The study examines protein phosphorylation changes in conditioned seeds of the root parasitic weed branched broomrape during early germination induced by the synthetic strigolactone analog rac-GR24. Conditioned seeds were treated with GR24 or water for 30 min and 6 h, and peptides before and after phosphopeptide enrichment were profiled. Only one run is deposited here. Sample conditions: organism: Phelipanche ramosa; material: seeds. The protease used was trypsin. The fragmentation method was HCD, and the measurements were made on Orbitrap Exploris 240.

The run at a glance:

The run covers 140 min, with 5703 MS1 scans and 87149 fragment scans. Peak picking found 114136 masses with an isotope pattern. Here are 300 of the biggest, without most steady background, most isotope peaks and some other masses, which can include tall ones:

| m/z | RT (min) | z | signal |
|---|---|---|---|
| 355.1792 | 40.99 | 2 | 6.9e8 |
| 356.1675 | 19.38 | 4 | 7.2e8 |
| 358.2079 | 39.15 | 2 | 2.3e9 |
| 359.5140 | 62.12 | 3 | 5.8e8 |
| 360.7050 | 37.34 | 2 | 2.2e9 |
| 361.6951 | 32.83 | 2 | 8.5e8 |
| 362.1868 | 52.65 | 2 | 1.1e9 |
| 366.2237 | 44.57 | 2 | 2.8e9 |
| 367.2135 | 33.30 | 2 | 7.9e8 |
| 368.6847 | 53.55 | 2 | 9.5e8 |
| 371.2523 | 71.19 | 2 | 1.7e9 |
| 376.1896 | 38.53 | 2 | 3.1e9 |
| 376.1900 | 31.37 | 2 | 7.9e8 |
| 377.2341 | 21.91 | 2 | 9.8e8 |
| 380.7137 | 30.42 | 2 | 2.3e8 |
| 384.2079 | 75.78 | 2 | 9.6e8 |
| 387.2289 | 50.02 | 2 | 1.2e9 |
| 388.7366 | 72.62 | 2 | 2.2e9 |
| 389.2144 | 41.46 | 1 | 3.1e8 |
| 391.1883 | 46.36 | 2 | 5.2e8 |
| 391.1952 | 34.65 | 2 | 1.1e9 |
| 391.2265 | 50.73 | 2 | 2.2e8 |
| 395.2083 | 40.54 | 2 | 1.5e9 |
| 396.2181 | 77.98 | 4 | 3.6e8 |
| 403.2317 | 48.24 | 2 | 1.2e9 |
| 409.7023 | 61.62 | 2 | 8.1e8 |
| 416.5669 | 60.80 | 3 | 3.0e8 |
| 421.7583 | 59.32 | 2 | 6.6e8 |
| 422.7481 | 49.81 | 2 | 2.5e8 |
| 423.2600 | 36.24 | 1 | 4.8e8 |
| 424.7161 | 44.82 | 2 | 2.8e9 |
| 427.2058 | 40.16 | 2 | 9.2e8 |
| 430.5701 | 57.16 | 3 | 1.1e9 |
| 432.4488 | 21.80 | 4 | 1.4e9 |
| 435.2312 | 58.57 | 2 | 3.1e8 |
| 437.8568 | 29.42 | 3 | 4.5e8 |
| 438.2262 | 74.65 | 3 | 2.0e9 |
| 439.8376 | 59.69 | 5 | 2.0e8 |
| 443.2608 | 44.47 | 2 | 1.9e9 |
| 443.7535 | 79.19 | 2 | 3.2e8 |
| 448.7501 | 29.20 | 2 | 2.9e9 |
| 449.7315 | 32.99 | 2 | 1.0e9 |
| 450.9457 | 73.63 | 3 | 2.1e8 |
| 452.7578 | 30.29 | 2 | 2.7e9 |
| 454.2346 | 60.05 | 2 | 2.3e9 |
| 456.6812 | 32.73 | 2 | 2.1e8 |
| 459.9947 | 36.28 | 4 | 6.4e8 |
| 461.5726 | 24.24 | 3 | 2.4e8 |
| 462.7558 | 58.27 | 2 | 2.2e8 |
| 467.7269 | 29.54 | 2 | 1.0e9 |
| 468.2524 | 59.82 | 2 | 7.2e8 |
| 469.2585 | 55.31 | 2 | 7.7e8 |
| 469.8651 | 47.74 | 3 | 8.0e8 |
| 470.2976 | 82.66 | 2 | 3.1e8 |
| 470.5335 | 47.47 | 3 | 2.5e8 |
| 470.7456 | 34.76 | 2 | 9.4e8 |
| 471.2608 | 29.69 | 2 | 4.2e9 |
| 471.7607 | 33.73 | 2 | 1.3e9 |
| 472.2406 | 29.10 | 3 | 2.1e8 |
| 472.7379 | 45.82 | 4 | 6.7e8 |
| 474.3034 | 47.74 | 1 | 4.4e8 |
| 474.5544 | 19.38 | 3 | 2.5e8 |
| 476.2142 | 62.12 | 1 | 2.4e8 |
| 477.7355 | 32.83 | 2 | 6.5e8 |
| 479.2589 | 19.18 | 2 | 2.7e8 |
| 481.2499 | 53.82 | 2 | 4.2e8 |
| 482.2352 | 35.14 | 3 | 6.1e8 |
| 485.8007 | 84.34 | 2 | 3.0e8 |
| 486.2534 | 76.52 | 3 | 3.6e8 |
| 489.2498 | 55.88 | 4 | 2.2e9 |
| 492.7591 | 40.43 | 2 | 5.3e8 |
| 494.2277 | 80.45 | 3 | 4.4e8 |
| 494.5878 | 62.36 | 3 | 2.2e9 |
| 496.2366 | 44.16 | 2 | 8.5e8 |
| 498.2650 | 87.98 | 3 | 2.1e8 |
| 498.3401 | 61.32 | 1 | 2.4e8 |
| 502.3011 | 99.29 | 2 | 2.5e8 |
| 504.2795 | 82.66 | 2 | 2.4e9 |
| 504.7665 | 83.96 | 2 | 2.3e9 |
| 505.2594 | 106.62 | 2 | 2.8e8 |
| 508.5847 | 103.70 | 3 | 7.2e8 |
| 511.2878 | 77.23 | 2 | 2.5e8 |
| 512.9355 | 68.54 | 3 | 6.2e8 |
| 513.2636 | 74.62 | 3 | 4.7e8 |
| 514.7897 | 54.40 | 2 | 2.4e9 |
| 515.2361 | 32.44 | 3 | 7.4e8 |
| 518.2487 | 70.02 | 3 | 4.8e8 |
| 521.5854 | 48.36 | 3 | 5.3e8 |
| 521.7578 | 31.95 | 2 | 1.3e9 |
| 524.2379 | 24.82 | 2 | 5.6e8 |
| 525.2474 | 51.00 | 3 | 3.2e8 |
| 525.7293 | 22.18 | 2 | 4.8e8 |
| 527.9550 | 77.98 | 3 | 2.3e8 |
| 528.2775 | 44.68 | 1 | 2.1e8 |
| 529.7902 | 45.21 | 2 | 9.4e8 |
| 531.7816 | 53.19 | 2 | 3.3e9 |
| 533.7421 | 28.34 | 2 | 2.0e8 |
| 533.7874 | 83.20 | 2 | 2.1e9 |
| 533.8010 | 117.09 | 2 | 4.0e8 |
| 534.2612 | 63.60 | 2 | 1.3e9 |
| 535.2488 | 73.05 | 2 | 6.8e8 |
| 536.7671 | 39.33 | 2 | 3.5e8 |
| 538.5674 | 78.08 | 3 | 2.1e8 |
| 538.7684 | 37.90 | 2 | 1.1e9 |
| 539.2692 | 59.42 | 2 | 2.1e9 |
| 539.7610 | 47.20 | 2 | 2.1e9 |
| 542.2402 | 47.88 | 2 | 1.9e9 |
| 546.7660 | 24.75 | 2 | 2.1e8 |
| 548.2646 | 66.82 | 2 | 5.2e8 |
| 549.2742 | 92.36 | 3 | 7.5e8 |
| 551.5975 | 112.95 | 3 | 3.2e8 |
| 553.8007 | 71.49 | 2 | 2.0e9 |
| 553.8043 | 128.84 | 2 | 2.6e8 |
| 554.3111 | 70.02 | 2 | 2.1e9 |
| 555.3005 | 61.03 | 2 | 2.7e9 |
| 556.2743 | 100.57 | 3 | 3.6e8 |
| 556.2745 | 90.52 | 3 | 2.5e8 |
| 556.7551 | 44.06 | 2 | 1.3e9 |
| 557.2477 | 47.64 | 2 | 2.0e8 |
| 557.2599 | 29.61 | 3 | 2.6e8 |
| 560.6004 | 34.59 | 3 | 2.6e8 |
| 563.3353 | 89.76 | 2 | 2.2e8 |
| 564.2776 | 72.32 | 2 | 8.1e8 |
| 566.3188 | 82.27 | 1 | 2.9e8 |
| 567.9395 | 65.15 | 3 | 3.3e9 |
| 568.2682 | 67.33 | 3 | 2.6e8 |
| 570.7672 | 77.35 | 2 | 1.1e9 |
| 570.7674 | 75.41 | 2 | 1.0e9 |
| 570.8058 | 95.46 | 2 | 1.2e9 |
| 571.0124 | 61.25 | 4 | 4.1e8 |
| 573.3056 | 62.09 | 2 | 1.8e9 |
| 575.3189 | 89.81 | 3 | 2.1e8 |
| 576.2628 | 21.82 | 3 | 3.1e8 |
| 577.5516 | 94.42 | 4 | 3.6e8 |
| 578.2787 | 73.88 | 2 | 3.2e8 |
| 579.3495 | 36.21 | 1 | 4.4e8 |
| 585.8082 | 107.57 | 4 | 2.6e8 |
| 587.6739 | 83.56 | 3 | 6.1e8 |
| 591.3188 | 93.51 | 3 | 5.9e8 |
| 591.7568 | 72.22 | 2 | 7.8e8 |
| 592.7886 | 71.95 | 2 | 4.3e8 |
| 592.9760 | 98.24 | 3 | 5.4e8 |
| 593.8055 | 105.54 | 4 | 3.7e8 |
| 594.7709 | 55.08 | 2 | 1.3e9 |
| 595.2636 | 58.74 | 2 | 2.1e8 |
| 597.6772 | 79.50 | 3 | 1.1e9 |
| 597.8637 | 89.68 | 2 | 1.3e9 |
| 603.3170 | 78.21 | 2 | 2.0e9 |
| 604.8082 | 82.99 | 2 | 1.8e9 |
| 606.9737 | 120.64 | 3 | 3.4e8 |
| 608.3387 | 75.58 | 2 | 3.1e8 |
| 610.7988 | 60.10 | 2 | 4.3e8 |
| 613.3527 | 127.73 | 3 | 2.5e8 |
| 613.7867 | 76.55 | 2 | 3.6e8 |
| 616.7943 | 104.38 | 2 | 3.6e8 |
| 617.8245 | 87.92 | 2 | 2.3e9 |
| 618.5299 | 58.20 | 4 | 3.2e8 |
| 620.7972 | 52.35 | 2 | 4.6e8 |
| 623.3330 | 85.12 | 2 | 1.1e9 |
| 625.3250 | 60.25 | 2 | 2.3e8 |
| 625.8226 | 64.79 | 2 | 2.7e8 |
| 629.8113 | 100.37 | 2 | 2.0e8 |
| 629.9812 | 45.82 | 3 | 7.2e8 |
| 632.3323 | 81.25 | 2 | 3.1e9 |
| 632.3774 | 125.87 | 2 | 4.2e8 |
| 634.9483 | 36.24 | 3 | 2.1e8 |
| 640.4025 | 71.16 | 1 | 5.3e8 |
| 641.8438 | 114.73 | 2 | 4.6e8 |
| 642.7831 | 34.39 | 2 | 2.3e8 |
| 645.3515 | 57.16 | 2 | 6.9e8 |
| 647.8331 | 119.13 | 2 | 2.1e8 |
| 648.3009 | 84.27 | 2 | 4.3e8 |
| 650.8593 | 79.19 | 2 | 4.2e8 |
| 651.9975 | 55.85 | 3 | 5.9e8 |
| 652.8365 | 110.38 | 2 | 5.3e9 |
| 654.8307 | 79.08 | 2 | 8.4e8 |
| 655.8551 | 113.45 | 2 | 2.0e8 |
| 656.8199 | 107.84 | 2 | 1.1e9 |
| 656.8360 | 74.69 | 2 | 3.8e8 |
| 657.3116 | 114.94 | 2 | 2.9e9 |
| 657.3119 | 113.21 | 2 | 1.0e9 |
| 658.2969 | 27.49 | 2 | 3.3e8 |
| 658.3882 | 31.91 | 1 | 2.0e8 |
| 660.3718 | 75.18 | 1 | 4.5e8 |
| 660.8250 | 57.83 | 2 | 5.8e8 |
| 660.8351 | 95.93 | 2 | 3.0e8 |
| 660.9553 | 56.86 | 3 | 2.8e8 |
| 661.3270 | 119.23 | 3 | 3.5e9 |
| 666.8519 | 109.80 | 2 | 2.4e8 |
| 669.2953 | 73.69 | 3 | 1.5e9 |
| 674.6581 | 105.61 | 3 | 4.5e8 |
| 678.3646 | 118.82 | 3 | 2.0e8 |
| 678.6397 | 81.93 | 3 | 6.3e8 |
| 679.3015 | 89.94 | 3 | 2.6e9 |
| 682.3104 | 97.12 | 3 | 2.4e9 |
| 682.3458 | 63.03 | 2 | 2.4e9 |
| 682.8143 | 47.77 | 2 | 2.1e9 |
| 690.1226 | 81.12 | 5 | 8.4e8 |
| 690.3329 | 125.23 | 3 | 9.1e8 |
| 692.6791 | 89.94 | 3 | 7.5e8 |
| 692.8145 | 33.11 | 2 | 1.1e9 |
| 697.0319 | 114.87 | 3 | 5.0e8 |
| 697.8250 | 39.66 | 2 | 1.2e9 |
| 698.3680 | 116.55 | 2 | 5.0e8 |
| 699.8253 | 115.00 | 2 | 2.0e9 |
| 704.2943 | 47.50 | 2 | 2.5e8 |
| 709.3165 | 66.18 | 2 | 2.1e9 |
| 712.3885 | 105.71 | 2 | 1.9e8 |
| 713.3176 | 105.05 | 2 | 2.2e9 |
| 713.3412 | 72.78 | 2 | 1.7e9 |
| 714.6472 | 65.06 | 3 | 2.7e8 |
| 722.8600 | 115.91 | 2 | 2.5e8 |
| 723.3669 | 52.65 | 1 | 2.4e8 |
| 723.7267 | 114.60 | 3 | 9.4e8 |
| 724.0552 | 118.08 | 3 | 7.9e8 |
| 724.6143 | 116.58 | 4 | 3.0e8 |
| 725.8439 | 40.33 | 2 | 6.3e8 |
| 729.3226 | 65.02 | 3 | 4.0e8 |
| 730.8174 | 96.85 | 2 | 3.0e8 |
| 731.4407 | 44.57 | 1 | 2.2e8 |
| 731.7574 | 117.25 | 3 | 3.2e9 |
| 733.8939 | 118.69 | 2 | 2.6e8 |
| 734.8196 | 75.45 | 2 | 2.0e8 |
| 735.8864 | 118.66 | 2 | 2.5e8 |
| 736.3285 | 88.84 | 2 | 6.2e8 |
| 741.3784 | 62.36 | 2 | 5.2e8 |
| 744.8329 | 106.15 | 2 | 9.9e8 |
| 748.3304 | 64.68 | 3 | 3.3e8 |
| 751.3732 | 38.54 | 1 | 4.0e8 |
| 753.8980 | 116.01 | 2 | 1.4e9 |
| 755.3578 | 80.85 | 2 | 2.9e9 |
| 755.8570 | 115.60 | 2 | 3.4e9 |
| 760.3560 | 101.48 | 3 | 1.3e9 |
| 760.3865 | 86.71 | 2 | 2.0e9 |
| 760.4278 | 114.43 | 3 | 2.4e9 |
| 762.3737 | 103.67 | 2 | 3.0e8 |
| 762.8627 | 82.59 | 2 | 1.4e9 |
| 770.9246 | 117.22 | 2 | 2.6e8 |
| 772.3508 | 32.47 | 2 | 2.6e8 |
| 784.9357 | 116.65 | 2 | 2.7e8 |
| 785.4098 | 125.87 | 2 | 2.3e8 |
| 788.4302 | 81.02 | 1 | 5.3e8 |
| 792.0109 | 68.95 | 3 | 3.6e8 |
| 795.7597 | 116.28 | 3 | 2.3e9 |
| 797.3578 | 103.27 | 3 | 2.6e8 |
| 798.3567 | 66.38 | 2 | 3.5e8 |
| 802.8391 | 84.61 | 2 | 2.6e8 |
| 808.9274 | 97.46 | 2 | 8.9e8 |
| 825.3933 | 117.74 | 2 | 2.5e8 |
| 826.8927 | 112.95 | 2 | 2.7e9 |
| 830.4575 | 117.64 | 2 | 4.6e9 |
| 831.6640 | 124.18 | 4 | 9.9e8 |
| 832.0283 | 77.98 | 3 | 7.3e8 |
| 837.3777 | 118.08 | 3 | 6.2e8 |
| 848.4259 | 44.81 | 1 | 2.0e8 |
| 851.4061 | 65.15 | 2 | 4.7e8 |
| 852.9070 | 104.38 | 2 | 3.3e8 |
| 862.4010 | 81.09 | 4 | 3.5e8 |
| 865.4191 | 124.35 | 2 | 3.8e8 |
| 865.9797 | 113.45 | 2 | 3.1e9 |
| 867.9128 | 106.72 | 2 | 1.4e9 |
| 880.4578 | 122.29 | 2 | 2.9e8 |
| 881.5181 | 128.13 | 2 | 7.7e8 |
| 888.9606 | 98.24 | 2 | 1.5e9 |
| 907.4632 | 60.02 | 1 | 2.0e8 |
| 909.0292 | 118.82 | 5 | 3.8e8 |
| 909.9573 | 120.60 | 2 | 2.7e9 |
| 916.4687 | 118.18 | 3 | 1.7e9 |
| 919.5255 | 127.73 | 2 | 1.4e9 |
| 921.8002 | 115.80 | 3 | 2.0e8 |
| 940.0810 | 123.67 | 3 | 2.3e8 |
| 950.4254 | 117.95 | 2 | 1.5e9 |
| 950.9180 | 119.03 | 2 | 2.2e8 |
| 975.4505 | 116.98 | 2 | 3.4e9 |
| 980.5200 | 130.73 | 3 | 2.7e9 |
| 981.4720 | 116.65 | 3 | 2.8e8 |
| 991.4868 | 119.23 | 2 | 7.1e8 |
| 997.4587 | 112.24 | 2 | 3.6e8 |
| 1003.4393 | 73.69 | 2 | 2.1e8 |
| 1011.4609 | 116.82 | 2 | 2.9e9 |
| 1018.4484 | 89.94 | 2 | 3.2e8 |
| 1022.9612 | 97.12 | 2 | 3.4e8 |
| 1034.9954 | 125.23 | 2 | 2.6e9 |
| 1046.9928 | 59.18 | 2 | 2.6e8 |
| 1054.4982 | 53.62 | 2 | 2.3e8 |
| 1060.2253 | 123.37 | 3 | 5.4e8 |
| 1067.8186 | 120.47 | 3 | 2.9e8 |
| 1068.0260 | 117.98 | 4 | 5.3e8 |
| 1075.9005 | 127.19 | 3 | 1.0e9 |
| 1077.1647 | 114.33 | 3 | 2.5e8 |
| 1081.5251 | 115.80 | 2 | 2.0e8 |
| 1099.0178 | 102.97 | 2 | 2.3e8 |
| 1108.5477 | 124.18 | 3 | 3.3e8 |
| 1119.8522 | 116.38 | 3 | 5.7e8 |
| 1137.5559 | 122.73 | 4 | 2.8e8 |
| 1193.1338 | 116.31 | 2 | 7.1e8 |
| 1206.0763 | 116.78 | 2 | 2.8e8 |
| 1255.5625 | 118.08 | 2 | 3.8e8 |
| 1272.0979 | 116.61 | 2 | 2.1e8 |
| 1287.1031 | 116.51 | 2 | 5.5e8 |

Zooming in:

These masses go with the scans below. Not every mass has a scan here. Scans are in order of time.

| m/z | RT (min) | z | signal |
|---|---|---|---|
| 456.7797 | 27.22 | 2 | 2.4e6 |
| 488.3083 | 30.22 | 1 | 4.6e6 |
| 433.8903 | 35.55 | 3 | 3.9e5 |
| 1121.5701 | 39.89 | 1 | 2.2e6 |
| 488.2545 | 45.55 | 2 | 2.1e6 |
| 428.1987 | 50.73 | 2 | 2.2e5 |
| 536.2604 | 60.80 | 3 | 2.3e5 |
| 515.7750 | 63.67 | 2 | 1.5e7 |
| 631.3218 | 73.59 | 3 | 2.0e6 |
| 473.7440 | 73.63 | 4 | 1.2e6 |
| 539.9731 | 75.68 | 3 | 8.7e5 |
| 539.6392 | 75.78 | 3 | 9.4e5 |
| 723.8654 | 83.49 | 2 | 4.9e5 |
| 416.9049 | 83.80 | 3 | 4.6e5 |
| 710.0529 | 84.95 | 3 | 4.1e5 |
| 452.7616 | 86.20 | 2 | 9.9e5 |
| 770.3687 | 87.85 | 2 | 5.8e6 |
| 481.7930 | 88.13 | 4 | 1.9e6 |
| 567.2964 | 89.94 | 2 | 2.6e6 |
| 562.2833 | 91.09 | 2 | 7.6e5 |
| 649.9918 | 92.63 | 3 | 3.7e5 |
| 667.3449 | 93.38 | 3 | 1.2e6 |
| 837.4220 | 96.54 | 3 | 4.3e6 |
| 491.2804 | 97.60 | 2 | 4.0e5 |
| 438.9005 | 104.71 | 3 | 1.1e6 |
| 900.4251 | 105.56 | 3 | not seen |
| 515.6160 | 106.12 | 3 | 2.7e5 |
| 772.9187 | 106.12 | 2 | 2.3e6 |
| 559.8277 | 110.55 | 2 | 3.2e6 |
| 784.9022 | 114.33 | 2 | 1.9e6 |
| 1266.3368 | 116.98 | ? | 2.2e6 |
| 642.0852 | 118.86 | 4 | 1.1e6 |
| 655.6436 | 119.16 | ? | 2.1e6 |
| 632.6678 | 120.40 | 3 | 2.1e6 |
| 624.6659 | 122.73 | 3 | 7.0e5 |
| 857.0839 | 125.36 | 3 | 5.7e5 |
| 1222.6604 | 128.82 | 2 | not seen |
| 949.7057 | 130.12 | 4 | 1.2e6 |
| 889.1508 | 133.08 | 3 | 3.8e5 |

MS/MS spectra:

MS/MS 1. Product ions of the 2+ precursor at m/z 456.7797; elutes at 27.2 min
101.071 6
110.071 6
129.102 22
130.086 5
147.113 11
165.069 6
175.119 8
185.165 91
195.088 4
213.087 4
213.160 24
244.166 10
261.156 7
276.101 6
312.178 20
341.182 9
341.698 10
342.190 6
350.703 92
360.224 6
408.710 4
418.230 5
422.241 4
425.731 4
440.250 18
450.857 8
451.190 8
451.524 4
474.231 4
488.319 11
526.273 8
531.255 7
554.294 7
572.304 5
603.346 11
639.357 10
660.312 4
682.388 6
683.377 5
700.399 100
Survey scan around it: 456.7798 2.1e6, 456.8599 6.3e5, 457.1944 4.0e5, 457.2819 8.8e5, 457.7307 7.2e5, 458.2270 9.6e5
Call: LVPDKVNK, probability 95%
Annotated peaks: 129.102 (y1-H2O); 130.086 (y1-NH3); 147.113 (y1); 185.165 (a2); 213.087 (internal-PD); 213.160 (b2); 261.156 (y2); 341.182 (internal-PDK); 341.698 (y6-H2O²⁺); 342.190 (y6-NH3²⁺); 350.703 (y6²⁺); 360.224 (y3); 440.250 (internal-VPDK); 488.319 (y4); 554.294 (internal-PDKVN); 603.346 (y5); 682.388 (y6-H2O); 683.377 (y6-NH3); 700.399 (y6)

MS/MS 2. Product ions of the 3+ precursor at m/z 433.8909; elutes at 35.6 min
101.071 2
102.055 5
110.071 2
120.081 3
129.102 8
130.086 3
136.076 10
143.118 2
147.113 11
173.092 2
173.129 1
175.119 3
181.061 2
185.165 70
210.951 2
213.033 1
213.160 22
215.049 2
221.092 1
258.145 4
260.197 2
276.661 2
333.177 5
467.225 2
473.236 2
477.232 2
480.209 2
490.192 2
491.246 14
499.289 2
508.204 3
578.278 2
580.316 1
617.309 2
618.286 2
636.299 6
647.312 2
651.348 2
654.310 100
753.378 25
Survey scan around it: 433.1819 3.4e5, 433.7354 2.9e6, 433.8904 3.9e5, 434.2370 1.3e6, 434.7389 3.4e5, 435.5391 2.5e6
Call: SIHELAATSDQK, probability 90%
Annotated peaks: 101.071 (imm(Q)); 102.055 (imm(E)); 110.071 (imm(H)); 129.102 (y1-H2O); 130.086 (y1-NH3); 147.113 (y1); 173.129 (a2); 258.145 (y2-NH3); 467.225 (b4); 473.236 (y9-NH3²⁺); 477.232 (y4); 578.278 (y5); 651.348 (b6)

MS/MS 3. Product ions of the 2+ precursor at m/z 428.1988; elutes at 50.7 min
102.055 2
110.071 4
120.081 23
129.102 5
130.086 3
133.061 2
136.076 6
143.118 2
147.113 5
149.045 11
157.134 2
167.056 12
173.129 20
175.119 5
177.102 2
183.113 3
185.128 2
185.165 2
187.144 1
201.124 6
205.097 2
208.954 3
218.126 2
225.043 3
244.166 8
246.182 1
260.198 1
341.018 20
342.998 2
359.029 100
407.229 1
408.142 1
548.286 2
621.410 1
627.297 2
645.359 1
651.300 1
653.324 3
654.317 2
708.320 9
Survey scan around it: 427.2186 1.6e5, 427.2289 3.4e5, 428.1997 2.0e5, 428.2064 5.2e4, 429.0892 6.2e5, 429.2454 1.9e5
Call: FGEDYPK, probability 95%
Annotated peaks: 102.055 (imm(E)); 120.081 (imm(F)); 129.102 (y1-H2O); 130.086 (y1-NH3); 136.076 (imm(Y)); 147.113 (y1); 177.102 (a2); 205.097 (b2); 244.166 (y2); 407.229 (y3); 408.142 (internal-EDY); 651.300 (y5); 708.320 (y6)

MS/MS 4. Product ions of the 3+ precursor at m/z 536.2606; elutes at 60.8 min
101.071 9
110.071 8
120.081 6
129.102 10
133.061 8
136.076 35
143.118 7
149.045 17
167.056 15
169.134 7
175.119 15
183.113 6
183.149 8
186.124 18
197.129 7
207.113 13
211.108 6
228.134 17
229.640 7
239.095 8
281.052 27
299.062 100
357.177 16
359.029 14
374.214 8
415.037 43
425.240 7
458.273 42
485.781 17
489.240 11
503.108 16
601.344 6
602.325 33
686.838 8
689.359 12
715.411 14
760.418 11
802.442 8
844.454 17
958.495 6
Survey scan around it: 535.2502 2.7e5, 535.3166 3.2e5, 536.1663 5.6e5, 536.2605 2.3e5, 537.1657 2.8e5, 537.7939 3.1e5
Call: YASMNTHLGIEQSR, probability 90%
Annotated peaks: 101.071 (imm(Q)); 110.071 (imm(H)); 136.076 (imm(Y)); 175.119 (y1); 207.113 (a2); 686.838 (y12²⁺); 689.359 (y6); 802.442 (y7)

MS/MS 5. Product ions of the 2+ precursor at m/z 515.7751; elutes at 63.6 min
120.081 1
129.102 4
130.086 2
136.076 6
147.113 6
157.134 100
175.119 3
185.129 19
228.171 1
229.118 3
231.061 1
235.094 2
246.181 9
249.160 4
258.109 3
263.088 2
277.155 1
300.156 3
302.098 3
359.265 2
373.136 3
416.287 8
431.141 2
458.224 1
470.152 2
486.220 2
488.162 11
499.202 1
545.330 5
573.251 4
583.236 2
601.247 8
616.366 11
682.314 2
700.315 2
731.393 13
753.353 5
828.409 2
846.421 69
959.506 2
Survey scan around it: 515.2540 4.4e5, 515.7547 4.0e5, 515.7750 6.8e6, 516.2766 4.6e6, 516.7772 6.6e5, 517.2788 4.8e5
Call: AIDDAEGIVK, probability 70%; or AIDDAEGLVK, probability 25%
The I/L forms fit the peaks equally well.
Annotated peaks for the first candidate: 129.102 (y1-H2O); 130.086 (y1-NH3); 147.113 (y1); 157.134 (a2); 185.129 (b2); 228.171 (y2-H2O); 229.118 (internal-ID); 231.061 (internal-DD); 246.181 (y2); 258.109 (internal-AEG); 300.156 (b3); 302.098 (internal-DDA); 359.265 (y3); 373.136 (internal-DAEG); 416.287 (y4); 431.141 (internal-DDAE); 458.224 (a5); 486.220 (b5); 545.330 (y5); 616.366 (y6); 731.393 (y7); 828.409 (y8-H2O); 846.421 (y8); 959.506 (y9)

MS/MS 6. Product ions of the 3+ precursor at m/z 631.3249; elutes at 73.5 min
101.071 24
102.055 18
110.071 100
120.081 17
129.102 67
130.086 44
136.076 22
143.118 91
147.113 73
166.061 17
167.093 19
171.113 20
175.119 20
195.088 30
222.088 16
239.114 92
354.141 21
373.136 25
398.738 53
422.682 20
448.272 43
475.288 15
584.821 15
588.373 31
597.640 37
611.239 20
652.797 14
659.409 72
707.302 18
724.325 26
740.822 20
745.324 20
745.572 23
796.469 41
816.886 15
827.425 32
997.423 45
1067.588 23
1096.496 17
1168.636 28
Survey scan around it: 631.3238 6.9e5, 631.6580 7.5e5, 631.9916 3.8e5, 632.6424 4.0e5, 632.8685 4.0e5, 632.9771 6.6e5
Call: SHDEELIGDVHALSAGLK picked at isotope +1, probability 90%
Annotated peaks: 102.055 (imm(E)); 110.071 (imm(H)); 129.102 (y1-H2O); 130.086 (y1-NH3); 147.113 (y1); 398.738 (y8²⁺); 448.272 (y9²⁺); 475.288 (y5); 588.373 (y6); 659.409 (y7); 796.469 (y8); 1067.588 (y11)

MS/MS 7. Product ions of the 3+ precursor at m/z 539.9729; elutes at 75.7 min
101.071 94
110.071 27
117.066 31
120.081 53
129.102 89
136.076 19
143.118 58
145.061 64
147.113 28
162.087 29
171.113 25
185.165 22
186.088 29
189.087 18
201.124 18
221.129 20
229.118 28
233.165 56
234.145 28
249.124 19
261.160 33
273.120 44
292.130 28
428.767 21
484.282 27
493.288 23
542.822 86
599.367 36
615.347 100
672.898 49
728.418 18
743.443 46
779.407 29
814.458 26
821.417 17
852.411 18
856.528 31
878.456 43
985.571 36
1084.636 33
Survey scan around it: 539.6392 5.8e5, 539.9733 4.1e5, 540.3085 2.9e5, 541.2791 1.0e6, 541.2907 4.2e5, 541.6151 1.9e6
Call: SGQFIVEVKPQGVTK picked at isotope +1, probability 99%
Annotated peaks: 101.071 (imm(Q)); 117.066 (a2); 120.081 (imm(F)); 129.102 (y1-H2O); 145.061 (b2); 147.113 (y1); 273.120 (b3); 428.767 (y8²⁺); 484.282 (y9-H2O²⁺); 493.288 (y9²⁺); 542.822 (y10²⁺); 599.367 (y11²⁺); 672.898 (y12²⁺); 728.418 (y13-NH3²⁺); 856.528 (y8); 985.571 (y9); 1084.636 (y10)

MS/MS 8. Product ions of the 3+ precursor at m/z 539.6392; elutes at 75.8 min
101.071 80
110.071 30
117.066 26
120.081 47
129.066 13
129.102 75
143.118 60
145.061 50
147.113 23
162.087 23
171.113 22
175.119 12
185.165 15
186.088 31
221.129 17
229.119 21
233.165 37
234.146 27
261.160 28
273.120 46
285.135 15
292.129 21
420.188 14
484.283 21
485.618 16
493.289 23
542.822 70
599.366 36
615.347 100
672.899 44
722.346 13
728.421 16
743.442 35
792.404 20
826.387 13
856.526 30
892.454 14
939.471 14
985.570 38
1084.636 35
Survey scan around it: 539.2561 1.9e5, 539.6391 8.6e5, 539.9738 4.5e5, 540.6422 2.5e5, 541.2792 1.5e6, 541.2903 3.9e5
Call: SGQFIVEVKPQGVTK, probability 99%
Annotated peaks: 101.071 (imm(Q)); 117.066 (a2); 120.081 (imm(F)); 129.102 (y1-H2O); 145.061 (b2); 147.113 (y1); 186.088 (internal-GQ); 229.119 (internal-VE); 233.165 (internal-FI-CO); 261.160 (internal-FI); 273.120 (b3); 420.188 (b4); 484.283 (y9-H2O²⁺); 493.289 (y9²⁺); 542.822 (y10²⁺); 599.366 (y11²⁺); 672.899 (y12²⁺); 728.421 (y13-NH3²⁺); 856.526 (y8); 985.570 (y9); 1084.636 (y10)

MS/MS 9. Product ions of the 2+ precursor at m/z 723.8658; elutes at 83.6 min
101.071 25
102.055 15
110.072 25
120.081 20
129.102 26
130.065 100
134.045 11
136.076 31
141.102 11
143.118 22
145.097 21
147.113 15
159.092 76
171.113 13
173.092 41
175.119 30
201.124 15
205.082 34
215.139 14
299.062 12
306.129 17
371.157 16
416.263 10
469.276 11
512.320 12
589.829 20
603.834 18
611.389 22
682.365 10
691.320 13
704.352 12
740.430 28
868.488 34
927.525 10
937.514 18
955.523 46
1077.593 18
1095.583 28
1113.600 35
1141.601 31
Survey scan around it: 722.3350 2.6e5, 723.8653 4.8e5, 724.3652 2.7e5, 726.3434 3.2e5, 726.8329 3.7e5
Call: VRE[+14.0157]IVEQSWTAD, probability 50%; or VR[+14.0157]EIVEQSWTAD, probability 35%
Localization is not certain.
Annotated peaks for the first candidate: 101.071 (imm(Q)); 102.055 (imm(E)); 134.045 (y1); 159.092 (imm(W)); 205.082 (y2); 306.129 (y3); 512.320 (b4); 611.389 (b5); 740.430 (b6); 868.488 (b7); 927.525 (a8); 937.514 (b8-H2O); 955.523 (b8); 1113.600 (a9); 1141.601 (b9)

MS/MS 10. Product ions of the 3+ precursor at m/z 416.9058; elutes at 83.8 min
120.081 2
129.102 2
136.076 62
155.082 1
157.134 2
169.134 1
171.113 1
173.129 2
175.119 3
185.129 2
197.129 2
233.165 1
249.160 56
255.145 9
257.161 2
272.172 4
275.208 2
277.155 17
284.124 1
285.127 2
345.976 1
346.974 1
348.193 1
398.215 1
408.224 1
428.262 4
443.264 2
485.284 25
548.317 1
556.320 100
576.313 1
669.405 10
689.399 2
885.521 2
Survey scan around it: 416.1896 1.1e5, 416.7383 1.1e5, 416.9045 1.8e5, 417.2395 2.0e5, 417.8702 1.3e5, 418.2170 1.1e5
Call: YTVPVLWDKK, probability 90%
Annotated peaks: 129.102 (y1-H2O); 136.076 (imm(Y)); 275.208 (y2); 443.264 (y7²⁺); 576.313 (y4); 689.399 (y5); 885.521 (y7)

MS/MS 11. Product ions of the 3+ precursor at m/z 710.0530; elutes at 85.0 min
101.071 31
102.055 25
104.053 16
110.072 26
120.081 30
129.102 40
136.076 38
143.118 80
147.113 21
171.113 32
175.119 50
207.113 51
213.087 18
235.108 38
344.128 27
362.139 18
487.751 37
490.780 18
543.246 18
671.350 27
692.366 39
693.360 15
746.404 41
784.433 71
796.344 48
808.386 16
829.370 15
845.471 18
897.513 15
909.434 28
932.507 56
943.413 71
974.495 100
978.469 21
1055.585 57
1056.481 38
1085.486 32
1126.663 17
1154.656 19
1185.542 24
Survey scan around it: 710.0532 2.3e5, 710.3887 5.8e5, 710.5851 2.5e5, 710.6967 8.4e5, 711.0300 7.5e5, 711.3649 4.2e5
Call: RALNDTIITGVPTTIN[+0.9840]YHK, probability 75%
Annotated peaks: 110.072 (imm(H)); 129.102 (y1-H2O); 136.076 (imm(Y)); 147.113 (y1); 487.751 (y8²⁺); 490.780 (b9-H2O²⁺); 671.350 (b6); 784.433 (b7); 897.513 (b8); 974.495 (y8); 1055.585 (b10); 1126.663 (a11); 1154.656 (b11)

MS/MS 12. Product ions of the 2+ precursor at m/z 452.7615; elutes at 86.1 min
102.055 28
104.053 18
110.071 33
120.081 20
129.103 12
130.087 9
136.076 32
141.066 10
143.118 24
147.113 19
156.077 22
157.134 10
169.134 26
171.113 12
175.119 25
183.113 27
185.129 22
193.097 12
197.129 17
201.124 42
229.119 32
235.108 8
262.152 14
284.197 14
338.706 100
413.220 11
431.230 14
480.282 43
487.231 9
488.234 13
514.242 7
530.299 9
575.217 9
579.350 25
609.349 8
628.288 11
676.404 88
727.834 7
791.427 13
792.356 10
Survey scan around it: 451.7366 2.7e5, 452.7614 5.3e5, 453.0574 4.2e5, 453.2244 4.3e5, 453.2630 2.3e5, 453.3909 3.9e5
Call: unknown

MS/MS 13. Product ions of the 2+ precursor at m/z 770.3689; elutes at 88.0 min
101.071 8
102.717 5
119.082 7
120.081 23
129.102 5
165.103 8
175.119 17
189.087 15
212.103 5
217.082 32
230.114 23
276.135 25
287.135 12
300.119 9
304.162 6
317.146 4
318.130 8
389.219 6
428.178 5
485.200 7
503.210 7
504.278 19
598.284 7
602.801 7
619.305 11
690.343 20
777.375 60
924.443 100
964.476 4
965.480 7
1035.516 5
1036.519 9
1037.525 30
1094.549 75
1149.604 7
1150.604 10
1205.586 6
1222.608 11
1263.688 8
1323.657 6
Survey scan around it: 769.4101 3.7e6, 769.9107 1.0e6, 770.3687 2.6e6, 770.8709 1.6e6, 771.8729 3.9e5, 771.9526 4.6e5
Call: SETQGLFSADSIER, probability 99%
Annotated peaks: 101.071 (imm(Q)); 120.081 (imm(F)); 175.119 (y1); 189.087 (a2); 212.103 (internal-TQ-H2O); 217.082 (b2); 230.114 (internal-TQ); 287.135 (y2-NH3); 300.119 (b3-H2O); 304.162 (y2); 318.130 (b3); 428.178 (b4-H2O); 485.200 (b5-H2O); 503.210 (b5); 504.278 (y4); 598.284 (b6-H2O); 602.801 (y11-H2O²⁺); 619.305 (y5); 690.343 (y6); 777.375 (y7); 924.443 (y8); 1037.525 (y9); 1094.549 (y10); 1205.586 (y11-NH3); 1222.608 (y11); 1323.657 (y12)

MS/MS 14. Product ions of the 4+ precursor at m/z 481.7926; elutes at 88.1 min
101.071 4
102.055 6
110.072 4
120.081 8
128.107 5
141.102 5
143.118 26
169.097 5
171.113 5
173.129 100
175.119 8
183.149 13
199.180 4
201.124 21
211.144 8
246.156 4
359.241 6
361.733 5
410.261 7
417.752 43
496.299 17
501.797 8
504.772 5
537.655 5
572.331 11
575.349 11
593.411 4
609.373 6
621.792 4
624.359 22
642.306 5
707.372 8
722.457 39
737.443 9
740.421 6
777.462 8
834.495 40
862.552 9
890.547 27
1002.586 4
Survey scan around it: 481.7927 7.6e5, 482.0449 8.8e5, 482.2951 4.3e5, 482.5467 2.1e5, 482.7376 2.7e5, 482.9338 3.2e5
Call: SIVLRPLE[+14.0157]PAPIQHLAR, probability 50%; or SIVLR[+14.0157]PLEPAPIQHLAR, probability 35%
Localization is not certain.
Annotated peaks for the first candidate: 101.071 (imm(Q)); 110.072 (imm(H)); 141.102 (internal-PA-CO); 169.097 (internal-PA); 173.129 (a2); 175.119 (y1); 183.149 (internal-PL-CO); 201.124 (b2); 211.144 (internal-PL); 246.156 (y2); 359.241 (y3); 417.752 (y7²⁺); 496.299 (y4); 501.797 (y9²⁺); 575.349 (y15³⁺); 624.359 (y5); 737.443 (y6); 834.495 (y7); 1002.586 (y9)

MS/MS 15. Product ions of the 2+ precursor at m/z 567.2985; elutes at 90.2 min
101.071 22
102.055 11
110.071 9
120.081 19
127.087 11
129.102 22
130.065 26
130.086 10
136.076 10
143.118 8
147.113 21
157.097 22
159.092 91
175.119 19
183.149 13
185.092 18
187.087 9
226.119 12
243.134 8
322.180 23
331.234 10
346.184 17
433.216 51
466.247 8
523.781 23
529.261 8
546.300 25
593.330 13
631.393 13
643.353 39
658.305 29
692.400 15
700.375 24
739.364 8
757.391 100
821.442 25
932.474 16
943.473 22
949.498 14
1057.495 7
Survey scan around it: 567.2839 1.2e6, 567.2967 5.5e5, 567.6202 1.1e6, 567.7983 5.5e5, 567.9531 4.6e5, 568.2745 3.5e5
Call: SPQEVFDAIK, probability 50%; or SPQEVFDALK, probability 50%
The I/L forms fit the peaks equally well.
Annotated peaks for the first candidate: 101.071 (imm(Q)); 102.055 (imm(E)); 120.081 (imm(F)); 129.102 (y1-H2O); 130.086 (y1-NH3); 147.113 (y1); 157.097 (a2); 185.092 (b2); 331.234 (y3); 466.247 (y8-H2O²⁺); 523.781 (y9²⁺); 593.330 (y5); 692.400 (y6); 821.442 (y7); 932.474 (y8-NH3); 949.498 (y8)

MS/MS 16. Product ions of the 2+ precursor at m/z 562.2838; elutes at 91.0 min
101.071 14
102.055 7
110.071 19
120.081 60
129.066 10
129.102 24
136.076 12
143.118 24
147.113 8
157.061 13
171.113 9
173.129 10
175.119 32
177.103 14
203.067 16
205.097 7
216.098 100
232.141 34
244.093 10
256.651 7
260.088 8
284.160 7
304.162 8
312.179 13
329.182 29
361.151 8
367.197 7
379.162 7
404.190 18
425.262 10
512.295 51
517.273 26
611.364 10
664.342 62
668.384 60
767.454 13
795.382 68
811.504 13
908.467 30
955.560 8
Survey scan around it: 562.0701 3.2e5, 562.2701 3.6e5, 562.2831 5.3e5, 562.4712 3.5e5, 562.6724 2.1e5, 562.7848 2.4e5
Call: TNIMFLGDGR, probability 99%
Annotated peaks: 120.081 (imm(F)); 143.118 (internal-LG-CO); 171.113 (internal-LG); 175.119 (y1); 216.098 (b2); 232.141 (y2); 329.182 (b3); 404.190 (y4); 517.273 (y5); 664.342 (y6); 795.382 (y7); 908.467 (y8)

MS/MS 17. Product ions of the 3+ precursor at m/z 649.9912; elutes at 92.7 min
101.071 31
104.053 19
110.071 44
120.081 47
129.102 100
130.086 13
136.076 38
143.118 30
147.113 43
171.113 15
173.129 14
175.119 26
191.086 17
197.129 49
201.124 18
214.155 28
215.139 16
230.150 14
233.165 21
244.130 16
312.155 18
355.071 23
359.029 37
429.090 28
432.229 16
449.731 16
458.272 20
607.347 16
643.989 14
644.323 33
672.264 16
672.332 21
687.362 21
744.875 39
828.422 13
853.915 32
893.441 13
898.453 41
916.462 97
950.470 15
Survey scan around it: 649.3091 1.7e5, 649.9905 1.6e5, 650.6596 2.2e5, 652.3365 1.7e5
Call: QLSMDDLTKPVDEESIK, probability 90%
Annotated peaks: 101.071 (a1); 104.053 (imm(M)); 129.102 (y1-H2O); 130.086 (y1-NH3); 147.113 (y1); 173.129 (internal-LS-CO); 197.129 (internal-PV); 201.124 (internal-LS); 214.155 (a2); 215.139 (internal-LT); 230.150 (internal-TK); 312.155 (b3-NH3); 449.731 (y8-H2O²⁺); 643.989 (parent-H2O³⁺); 672.264 (b6-H2O); 672.332 (b12²⁺); 687.362 (y12²⁺); 744.875 (y13²⁺); 853.915 (y15²⁺); 898.453 (y8-H2O); 916.462 (y8)

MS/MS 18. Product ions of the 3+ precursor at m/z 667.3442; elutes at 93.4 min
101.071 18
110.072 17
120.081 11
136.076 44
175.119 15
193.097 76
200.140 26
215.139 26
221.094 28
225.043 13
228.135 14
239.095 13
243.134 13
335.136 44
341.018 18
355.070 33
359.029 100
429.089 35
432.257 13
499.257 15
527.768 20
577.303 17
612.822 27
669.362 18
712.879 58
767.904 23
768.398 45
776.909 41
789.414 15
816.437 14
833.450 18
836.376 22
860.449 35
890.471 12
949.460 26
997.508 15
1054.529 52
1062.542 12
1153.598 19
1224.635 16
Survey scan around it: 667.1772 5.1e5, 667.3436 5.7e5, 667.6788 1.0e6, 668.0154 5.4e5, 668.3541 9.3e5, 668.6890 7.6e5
Call: GYNIQSLAVGHAEVEGLSR, probability 99%
Annotated peaks: 101.071 (imm(Q)); 110.072 (imm(H)); 136.076 (imm(Y)); 175.119 (y1); 193.097 (a2); 200.140 (internal-NI-CO); 221.094 (b2); 228.135 (internal-NI); 335.136 (b3); 432.257 (y4); 499.257 (y9²⁺); 527.768 (y10²⁺); 577.303 (y11²⁺); 612.822 (y12²⁺); 669.362 (y13²⁺); 712.879 (y14²⁺); 767.904 (y15-H2O²⁺); 768.398 (y15-NH3²⁺); 776.909 (y15²⁺); 789.414 (y7); 833.450 (y16²⁺); 860.449 (y8); 890.471 (y17²⁺); 997.508 (y9); 1054.529 (y10); 1153.598 (y11); 1224.635 (y12)

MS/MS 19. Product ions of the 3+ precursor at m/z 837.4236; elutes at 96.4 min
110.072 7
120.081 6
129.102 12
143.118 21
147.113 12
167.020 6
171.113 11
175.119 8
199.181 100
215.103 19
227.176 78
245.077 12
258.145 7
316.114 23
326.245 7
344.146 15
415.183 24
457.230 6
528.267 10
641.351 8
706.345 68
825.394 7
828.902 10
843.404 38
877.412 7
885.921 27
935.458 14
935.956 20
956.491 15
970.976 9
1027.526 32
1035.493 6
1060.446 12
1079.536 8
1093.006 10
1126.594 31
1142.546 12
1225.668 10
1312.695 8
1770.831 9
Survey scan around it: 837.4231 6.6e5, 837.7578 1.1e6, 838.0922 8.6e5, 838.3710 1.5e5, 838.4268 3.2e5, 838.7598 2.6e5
Call: LIVDEAVNDDNSVVALHPATM[+15.9949]E[+14.0157]K, probability 55%
Annotated peaks: 110.072 (imm(H)); 129.102 (y1-H2O); 143.118 (internal-AV-CO); 147.113 (y1); 171.113 (internal-AV); 199.181 (a2); 215.103 (internal-VD); 227.176 (b2); 245.077 (internal-DE); 316.114 (internal-DEA); 326.245 (b3); 344.146 (internal-VDE); 415.183 (internal-VDEA); 457.230 (internal-IVDE); 641.351 (b6); 706.345 (y6); 825.394 (y7-H2O); 828.902 (y15²⁺); 843.404 (y7); 877.412 (y16-NH3²⁺); 885.921 (y16²⁺); 935.458 (y17²⁺); 935.956 (y17²⁺ isotope); 956.491 (y8); 970.976 (y18²⁺); 1027.526 (y9); 1035.493 (y19²⁺); 1093.006 (y20²⁺); 1126.594 (y10); 1142.546 (y21²⁺); 1225.668 (y11); 1312.695 (y12); 1770.831 (y16)

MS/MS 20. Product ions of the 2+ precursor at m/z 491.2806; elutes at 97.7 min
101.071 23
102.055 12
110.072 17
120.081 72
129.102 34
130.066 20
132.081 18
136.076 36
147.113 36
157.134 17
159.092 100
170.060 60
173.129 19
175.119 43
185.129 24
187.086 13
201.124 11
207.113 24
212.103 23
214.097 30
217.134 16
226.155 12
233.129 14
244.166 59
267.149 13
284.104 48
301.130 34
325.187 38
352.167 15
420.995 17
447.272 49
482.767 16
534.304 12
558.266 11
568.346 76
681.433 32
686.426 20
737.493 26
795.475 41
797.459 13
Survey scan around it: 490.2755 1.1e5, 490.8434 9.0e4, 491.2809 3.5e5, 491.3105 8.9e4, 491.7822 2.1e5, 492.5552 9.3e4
Call: WNLPNLPK, probability 99%
Annotated peaks: 129.102 (y1-H2O); 147.113 (y1); 159.092 (imm(W)); 226.155 (y2-H2O); 244.166 (y2); 284.104 (b2-NH3); 301.130 (b2); 325.187 (internal-NLP); 482.767 (parent-NH3²⁺); 568.346 (y5); 681.433 (y6); 795.475 (y7)

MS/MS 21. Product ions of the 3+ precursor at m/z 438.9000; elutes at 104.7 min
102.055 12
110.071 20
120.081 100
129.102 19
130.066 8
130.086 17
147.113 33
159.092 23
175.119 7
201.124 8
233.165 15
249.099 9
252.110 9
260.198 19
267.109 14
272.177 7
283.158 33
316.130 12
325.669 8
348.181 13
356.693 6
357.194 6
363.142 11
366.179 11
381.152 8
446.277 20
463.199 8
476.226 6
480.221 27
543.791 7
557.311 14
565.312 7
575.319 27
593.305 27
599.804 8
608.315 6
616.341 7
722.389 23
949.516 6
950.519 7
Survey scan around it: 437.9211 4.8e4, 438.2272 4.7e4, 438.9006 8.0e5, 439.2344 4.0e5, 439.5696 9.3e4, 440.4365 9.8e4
Call: VEHNLFEWLK, probability 99%
Annotated peaks: 102.055 (imm(E)); 110.071 (imm(H)); 120.081 (imm(F)); 129.102 (y1-H2O); 130.086 (y1-NH3); 147.113 (y1); 159.092 (imm(W)); 201.124 (a2); 249.099 (internal-EH-H2O); 252.110 (internal-HN); 260.198 (y2); 267.109 (internal-EH); 316.130 (internal-EW); 363.142 (internal-EHN-H2O); 366.179 (b3); 381.152 (internal-EHN); 446.277 (y3); 463.199 (b4-NH3); 480.221 (b4); 543.791 (y8²⁺); 557.311 (y4-H2O); 565.312 (a5); 575.319 (y4); 593.305 (b5); 599.804 (y9-NH3²⁺); 608.315 (y9²⁺); 722.389 (y5); 949.516 (y7)

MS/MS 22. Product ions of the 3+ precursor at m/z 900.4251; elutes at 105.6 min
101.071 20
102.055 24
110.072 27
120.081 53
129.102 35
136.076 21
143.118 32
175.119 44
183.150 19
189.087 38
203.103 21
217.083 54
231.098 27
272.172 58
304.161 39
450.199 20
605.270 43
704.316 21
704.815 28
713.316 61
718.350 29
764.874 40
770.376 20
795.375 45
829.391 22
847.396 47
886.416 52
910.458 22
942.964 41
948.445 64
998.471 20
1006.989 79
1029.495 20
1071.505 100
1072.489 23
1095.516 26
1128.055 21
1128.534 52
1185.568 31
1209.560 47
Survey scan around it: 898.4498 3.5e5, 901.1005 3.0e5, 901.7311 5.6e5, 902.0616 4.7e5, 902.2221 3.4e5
Call: AYHEQLSVAEITNTAFEPSSM[+15.9949]MVK, probability 50%; or AYHEQLSVAEITNSAFE[+14.0157]PSSM[+15.9949]MVK, probability 5%
Annotated peaks for the first candidate: 101.071 (imm(Q)); 102.055 (imm(E)); 110.072 (imm(H)); 120.081 (imm(F)); 129.102 (y1-H2O); 136.076 (imm(Y)); 770.376 (b14-H2O²⁺); 795.375 (y7); 829.391 (b7); 886.416 (y16²⁺); 1128.534 (b10)

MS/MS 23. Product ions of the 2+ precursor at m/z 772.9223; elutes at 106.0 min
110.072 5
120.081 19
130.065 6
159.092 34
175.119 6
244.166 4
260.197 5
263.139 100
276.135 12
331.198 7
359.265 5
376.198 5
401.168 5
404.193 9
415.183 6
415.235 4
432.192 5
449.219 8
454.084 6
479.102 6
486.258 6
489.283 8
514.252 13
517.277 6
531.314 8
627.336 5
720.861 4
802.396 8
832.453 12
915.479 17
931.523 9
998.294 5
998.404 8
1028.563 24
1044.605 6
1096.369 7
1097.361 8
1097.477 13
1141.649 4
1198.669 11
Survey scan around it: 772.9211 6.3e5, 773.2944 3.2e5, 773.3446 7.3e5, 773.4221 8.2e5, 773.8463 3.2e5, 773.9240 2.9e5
Call: AGFAGIILEDQVSPK, probability 99%
Annotated peaks: 120.081 (imm(F)); 244.166 (y2); 276.135 (b3); 331.198 (y3); 376.198 (a5); 404.193 (b5); 489.283 (a6); 517.277 (b6); 802.396 (y7); 915.479 (y8); 1028.563 (y9); 1141.649 (y10); 1198.669 (y11)

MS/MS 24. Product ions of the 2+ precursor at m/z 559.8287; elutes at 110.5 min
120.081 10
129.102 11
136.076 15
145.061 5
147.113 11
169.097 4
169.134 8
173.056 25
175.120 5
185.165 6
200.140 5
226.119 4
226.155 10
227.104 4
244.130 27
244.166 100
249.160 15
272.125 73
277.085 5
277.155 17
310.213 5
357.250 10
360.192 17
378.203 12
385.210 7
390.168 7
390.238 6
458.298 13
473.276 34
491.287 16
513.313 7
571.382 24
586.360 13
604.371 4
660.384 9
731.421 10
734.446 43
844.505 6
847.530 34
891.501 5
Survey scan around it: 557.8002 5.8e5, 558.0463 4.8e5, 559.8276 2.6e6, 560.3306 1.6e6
Call: DGVLYITIPK, probability 50%; or DGVLYLTIPK, probability 50%
The I/L forms fit the peaks equally well.
Annotated peaks for the first candidate: 129.102 (y1-H2O); 136.076 (imm(Y)); 145.061 (a2); 147.113 (y1); 173.056 (b2); 226.155 (y2-H2O); 244.130 (a3); 244.166 (y2); 249.160 (internal-LY-CO); 272.125 (b3); 277.155 (internal-LY); 357.250 (y3); 360.192 (internal-YIT-H2O); 378.203 (internal-YIT); 385.210 (b4); 390.238 (internal-LYI); 458.298 (y4); 491.287 (internal-LYIT); 571.382 (y5); 734.446 (y6); 847.530 (y7)

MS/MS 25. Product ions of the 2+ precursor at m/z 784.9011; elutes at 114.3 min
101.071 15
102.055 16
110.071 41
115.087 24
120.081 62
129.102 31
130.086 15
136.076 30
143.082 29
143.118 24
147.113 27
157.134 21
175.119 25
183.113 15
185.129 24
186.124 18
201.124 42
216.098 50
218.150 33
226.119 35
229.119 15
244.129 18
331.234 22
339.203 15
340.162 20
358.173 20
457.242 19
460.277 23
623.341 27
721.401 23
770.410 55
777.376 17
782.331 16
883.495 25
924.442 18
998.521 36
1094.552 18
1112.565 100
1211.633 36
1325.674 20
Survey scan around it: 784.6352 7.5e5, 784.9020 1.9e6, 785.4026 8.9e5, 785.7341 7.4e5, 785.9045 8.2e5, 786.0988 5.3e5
Call: TAANVNDIFYEIAK, probability 99%
Annotated peaks: 102.055 (imm(E)); 115.087 (internal-AA-CO); 120.081 (imm(F)); 129.102 (y1-H2O); 130.086 (y1-NH3); 136.076 (imm(Y)); 143.082 (internal-AA); 147.113 (y1); 157.134 (internal-IA-CO); 185.129 (internal-IA); 201.124 (y2-NH3); 218.150 (y2); 226.119 (b3-H2O); 229.119 (internal-DI); 244.129 (b3); 331.234 (y3); 340.162 (b4-H2O); 358.173 (b4); 457.242 (b5); 460.277 (y4); 623.341 (y5); 770.410 (y6); 883.495 (y7); 998.521 (y8); 1094.552 (y9-H2O); 1112.565 (y9); 1211.633 (y10); 1325.674 (y11)

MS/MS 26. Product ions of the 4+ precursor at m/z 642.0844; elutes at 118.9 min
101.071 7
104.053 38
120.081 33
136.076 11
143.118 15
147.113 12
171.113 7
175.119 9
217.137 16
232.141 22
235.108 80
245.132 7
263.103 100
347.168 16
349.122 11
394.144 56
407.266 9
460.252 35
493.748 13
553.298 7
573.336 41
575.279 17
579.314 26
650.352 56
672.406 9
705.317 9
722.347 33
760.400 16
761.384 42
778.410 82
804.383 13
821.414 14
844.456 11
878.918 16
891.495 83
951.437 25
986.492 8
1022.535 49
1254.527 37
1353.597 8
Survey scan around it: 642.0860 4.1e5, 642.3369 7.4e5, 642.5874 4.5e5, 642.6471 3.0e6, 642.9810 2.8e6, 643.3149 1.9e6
Call: HHMLADVVTIIGTQDIVFGEVDR, probability 90%
Annotated peaks: 101.071 (imm(Q)); 104.053 (imm(M)); 120.081 (imm(F)); 175.119 (y1); 493.748 (b9-H2O²⁺); 575.279 (y5); 705.317 (b6); 722.347 (y6); 804.383 (b7); 821.414 (y7); 986.492 (b9-H2O)

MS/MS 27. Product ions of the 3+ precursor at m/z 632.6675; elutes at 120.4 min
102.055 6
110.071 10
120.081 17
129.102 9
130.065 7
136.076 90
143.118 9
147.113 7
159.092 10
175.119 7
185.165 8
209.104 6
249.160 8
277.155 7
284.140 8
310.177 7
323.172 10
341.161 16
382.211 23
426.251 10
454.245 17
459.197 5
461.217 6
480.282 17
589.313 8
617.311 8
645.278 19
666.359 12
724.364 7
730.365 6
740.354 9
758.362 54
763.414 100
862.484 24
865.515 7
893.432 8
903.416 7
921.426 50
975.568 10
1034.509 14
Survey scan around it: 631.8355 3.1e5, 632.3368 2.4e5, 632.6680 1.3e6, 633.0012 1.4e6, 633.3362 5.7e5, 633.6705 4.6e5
Call: AHSYWLYIVPWGLYK, probability 99%
Annotated peaks: 110.071 (imm(H)); 129.102 (y1-H2O); 136.076 (imm(Y)); 147.113 (y1); 159.092 (imm(W)); 209.104 (b2); 249.160 (internal-LY-CO); 277.155 (internal-LY); 284.140 (internal-PW); 310.177 (y2); 341.161 (internal-PWG); 382.211 (y6²⁺); 454.245 (internal-PWGL); 459.197 (b4); 461.217 (b7²⁺); 480.282 (y4); 617.311 (internal-PWGLY); 645.278 (b5); 666.359 (y5); 730.365 (a6); 740.354 (b6-H2O); 758.362 (b6); 763.414 (y6); 862.484 (y7); 893.432 (a7); 903.416 (b7-H2O); 921.426 (b7); 975.568 (y8); 1034.509 (b8)

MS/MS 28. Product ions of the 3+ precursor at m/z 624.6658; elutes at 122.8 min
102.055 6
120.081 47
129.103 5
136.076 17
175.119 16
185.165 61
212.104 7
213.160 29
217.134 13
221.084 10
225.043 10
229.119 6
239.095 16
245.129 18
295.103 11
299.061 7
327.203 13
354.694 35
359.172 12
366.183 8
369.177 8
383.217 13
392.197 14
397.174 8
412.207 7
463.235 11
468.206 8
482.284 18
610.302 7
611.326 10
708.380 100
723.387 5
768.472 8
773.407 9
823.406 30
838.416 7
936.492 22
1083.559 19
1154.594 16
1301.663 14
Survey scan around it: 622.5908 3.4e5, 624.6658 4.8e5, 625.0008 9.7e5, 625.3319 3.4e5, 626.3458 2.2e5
Call: LVNPFFAFLDPEVAHR, probability 99%
Annotated peaks: 102.055 (imm(E)); 120.081 (imm(F)); 175.119 (y1); 185.165 (a2); 212.104 (internal-NP); 213.160 (b2); 217.134 (internal-PF-CO); 229.119 (internal-LD); 245.129 (internal-PF); 327.203 (b3); 354.694 (y6²⁺); 359.172 (internal-NPF); 366.183 (internal-FFA); 383.217 (y3); 392.197 (internal-PFF); 412.207 (y7²⁺); 463.235 (internal-PFFA); 482.284 (y4); 610.302 (internal-PFFAF); 611.326 (y5); 708.380 (y6); 723.387 (internal-PFFAFL); 823.406 (y7); 936.492 (b8); 1083.559 (y9); 1154.594 (y10); 1301.663 (y11)

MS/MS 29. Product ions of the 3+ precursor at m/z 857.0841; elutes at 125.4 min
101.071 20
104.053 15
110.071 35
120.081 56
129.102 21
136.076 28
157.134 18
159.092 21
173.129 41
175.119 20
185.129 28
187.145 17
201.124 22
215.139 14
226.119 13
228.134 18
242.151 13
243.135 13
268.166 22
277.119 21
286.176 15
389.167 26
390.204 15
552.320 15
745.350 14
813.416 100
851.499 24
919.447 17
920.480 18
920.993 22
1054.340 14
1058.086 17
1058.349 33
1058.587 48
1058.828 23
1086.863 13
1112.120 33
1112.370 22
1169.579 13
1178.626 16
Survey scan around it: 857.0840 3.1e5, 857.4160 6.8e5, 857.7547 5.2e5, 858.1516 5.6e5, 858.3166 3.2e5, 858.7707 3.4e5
Call: SSVDIQPEWNMLDQIPFSTFSK, probability 60%
Annotated peaks: 101.071 (imm(Q)); 104.053 (imm(M)); 120.081 (imm(F)); 129.102 (y1-H2O); 159.092 (imm(W)); 389.167 (b4); 813.416 (y7); 1169.579 (y10)

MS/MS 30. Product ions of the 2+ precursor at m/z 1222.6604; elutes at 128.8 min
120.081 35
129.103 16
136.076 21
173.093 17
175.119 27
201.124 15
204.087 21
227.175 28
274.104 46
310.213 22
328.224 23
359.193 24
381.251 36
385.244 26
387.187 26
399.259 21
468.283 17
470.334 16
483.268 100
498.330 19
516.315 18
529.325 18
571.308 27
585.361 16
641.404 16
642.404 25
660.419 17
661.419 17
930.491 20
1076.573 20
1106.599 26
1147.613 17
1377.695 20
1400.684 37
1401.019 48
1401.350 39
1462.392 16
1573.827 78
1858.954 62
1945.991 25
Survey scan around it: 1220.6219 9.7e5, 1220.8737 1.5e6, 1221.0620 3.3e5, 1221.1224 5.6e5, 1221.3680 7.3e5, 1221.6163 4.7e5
Call: LLTAVSPSTPVTEAFNLADDILR picked at isotope +1, probability 90%
Annotated peaks: 120.081 (imm(F)); 173.093 (internal-TA); 175.119 (y1); 201.124 (internal-VT); 227.175 (b2); 310.213 (b3-H2O); 328.224 (b3); 359.193 (internal-TAVS); 381.251 (b4-H2O); 385.244 (internal-LTAV); 399.259 (b4); 470.334 (a5); 498.330 (b5); 516.315 (y4); 585.361 (b6); 1076.573 (y9); 1147.613 (y10); 1377.695 (y12); 1573.827 (y14); 1858.954 (y17); 1945.991 (y18)

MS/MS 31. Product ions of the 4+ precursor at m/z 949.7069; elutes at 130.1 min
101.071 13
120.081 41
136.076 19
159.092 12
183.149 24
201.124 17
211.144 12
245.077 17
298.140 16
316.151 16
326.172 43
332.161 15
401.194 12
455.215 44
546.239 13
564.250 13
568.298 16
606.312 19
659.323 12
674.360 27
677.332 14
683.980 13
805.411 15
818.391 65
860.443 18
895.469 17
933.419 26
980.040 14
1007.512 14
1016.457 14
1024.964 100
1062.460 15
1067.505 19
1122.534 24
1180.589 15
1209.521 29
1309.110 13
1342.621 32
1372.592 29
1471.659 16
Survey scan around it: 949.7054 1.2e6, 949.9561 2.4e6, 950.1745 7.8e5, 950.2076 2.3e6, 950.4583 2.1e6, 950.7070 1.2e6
Call: VDTVLKYFDLPN[+0.9840]DEIPSLM[+15.9949]TLYFEDPDHQGHK picked at isotope +2, probability 45%; or VDTVLKYFDLPNDEIPSLM[+15.9949]TLYFEDPDHQGHK picked at isotope +3, probability 10%
The extra dalton could be deamidation or an isotope peak.
Annotated peaks for the first candidate: 101.071 (imm(Q)); 120.081 (imm(F)); 136.076 (imm(Y)); 298.140 (b3-H2O); 316.151 (b3); 326.172 (internal-DLP); 455.215 (internal-DEIP); 606.312 (y5); 818.391 (y7); 933.419 (y8); 1062.460 (y9); 1209.521 (y10); 1372.592 (y11)

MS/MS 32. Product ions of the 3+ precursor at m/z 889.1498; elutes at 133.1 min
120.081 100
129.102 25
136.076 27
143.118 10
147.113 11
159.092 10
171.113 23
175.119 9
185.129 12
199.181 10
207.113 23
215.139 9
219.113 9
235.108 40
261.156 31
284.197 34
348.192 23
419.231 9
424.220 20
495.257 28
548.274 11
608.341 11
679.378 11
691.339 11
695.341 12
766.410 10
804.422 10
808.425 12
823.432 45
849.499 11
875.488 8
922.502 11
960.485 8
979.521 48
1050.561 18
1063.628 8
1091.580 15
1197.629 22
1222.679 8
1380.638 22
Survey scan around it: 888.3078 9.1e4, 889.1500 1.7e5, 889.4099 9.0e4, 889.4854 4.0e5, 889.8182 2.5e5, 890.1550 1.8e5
Call: AYIAEFISTLLFVFAGVGSAIAYNK, probability 99%
Annotated peaks: 120.081 (imm(F)); 129.102 (y1-H2O); 136.076 (imm(Y)); 147.113 (y1); 185.129 (internal-IA); 207.113 (a2); 215.139 (internal-TL); 219.113 (internal-FA); 235.108 (b2); 261.156 (y2); 348.192 (b3); 419.231 (b4); 424.220 (y3); 495.257 (y4); 548.274 (b5); 608.341 (y5); 679.378 (y6); 695.341 (b6); 766.410 (y7); 808.425 (b7); 823.432 (y8); 922.502 (y9); 979.521 (y10); 1050.561 (y11); 1091.580 (b10-H2O); 1197.629 (y12); 1222.679 (b11)

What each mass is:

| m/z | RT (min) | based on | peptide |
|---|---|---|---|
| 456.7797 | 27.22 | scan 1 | LVPDKVNK |
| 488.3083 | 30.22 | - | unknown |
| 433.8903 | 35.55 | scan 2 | SIHELAATSDQK |
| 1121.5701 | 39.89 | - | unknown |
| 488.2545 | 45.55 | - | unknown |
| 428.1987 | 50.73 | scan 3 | FGEDYPK |
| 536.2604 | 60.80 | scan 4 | YASMNTHLGIEQSR |
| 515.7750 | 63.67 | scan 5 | AIDDAEGIVK (I or L uncertain) |
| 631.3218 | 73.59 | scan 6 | SHDEELIGDVHALSAGLK picked at isotope +1 |
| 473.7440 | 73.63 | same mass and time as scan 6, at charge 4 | SHDEELIGDVHALSAGLK picked at isotope +1 |
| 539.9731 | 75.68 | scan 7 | SGQFIVEVKPQGVTK picked at isotope +1 |
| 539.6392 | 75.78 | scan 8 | SGQFIVEVKPQGVTK |
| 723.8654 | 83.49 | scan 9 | VRE[+14.0157]IVEQSWTAD (site uncertain) |
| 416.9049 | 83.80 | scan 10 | YTVPVLWDKK |
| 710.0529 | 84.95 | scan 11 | RALNDTIITGVPTTIN[+0.9840]YHK (uncertain) |
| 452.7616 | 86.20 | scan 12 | unknown |
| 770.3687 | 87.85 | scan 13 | SETQGLFSADSIER |
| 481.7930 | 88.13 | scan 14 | SIVLRPLE[+14.0157]PAPIQHLAR (site uncertain) |
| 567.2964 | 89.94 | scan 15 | SPQEVFDAIK (I or L uncertain) |
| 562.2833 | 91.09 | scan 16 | TNIMFLGDGR |
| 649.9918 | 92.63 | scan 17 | QLSMDDLTKPVDEESIK |
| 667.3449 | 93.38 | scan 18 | GYNIQSLAVGHAEVEGLSR |
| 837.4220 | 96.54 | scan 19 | LIVDEAVNDDNSVVALHPATM[+15.9949]E[+14.0157]K (uncertain) |
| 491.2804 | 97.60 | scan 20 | WNLPNLPK |
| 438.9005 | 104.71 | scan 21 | VEHNLFEWLK |
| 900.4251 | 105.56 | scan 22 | AYHEQLSVAEITNTAFEPSSM[+15.9949]MVK (uncertain) |
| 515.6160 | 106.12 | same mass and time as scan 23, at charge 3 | AGFAGIILEDQVSPK |
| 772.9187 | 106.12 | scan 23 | AGFAGIILEDQVSPK |
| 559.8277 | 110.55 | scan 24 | DGVLYITIPK (I or L uncertain) |
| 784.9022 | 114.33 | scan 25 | TAANVNDIFYEIAK |
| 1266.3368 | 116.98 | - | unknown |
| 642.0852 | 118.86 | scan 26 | HHMLADVVTIIGTQDIVFGEVDR |
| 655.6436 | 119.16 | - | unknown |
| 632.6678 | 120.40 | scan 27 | AHSYWLYIVPWGLYK |
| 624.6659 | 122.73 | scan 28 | LVNPFFAFLDPEVAHR |
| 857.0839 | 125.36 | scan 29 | SSVDIQPEWNMLDQIPFSTFSK (uncertain) |
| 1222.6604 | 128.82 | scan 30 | LLTAVSPSTPVTEAFNLADDILR picked at isotope +1 |
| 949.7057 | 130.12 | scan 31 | VDTVLKYFDLPN[+0.9840]DEIPSLM[+15.9949]TLYFEDPDHQGHK picked at isotope +2 (only a guess) |
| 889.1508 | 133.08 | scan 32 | AYIAEFISTLLFVFAGVGSAIAYNK |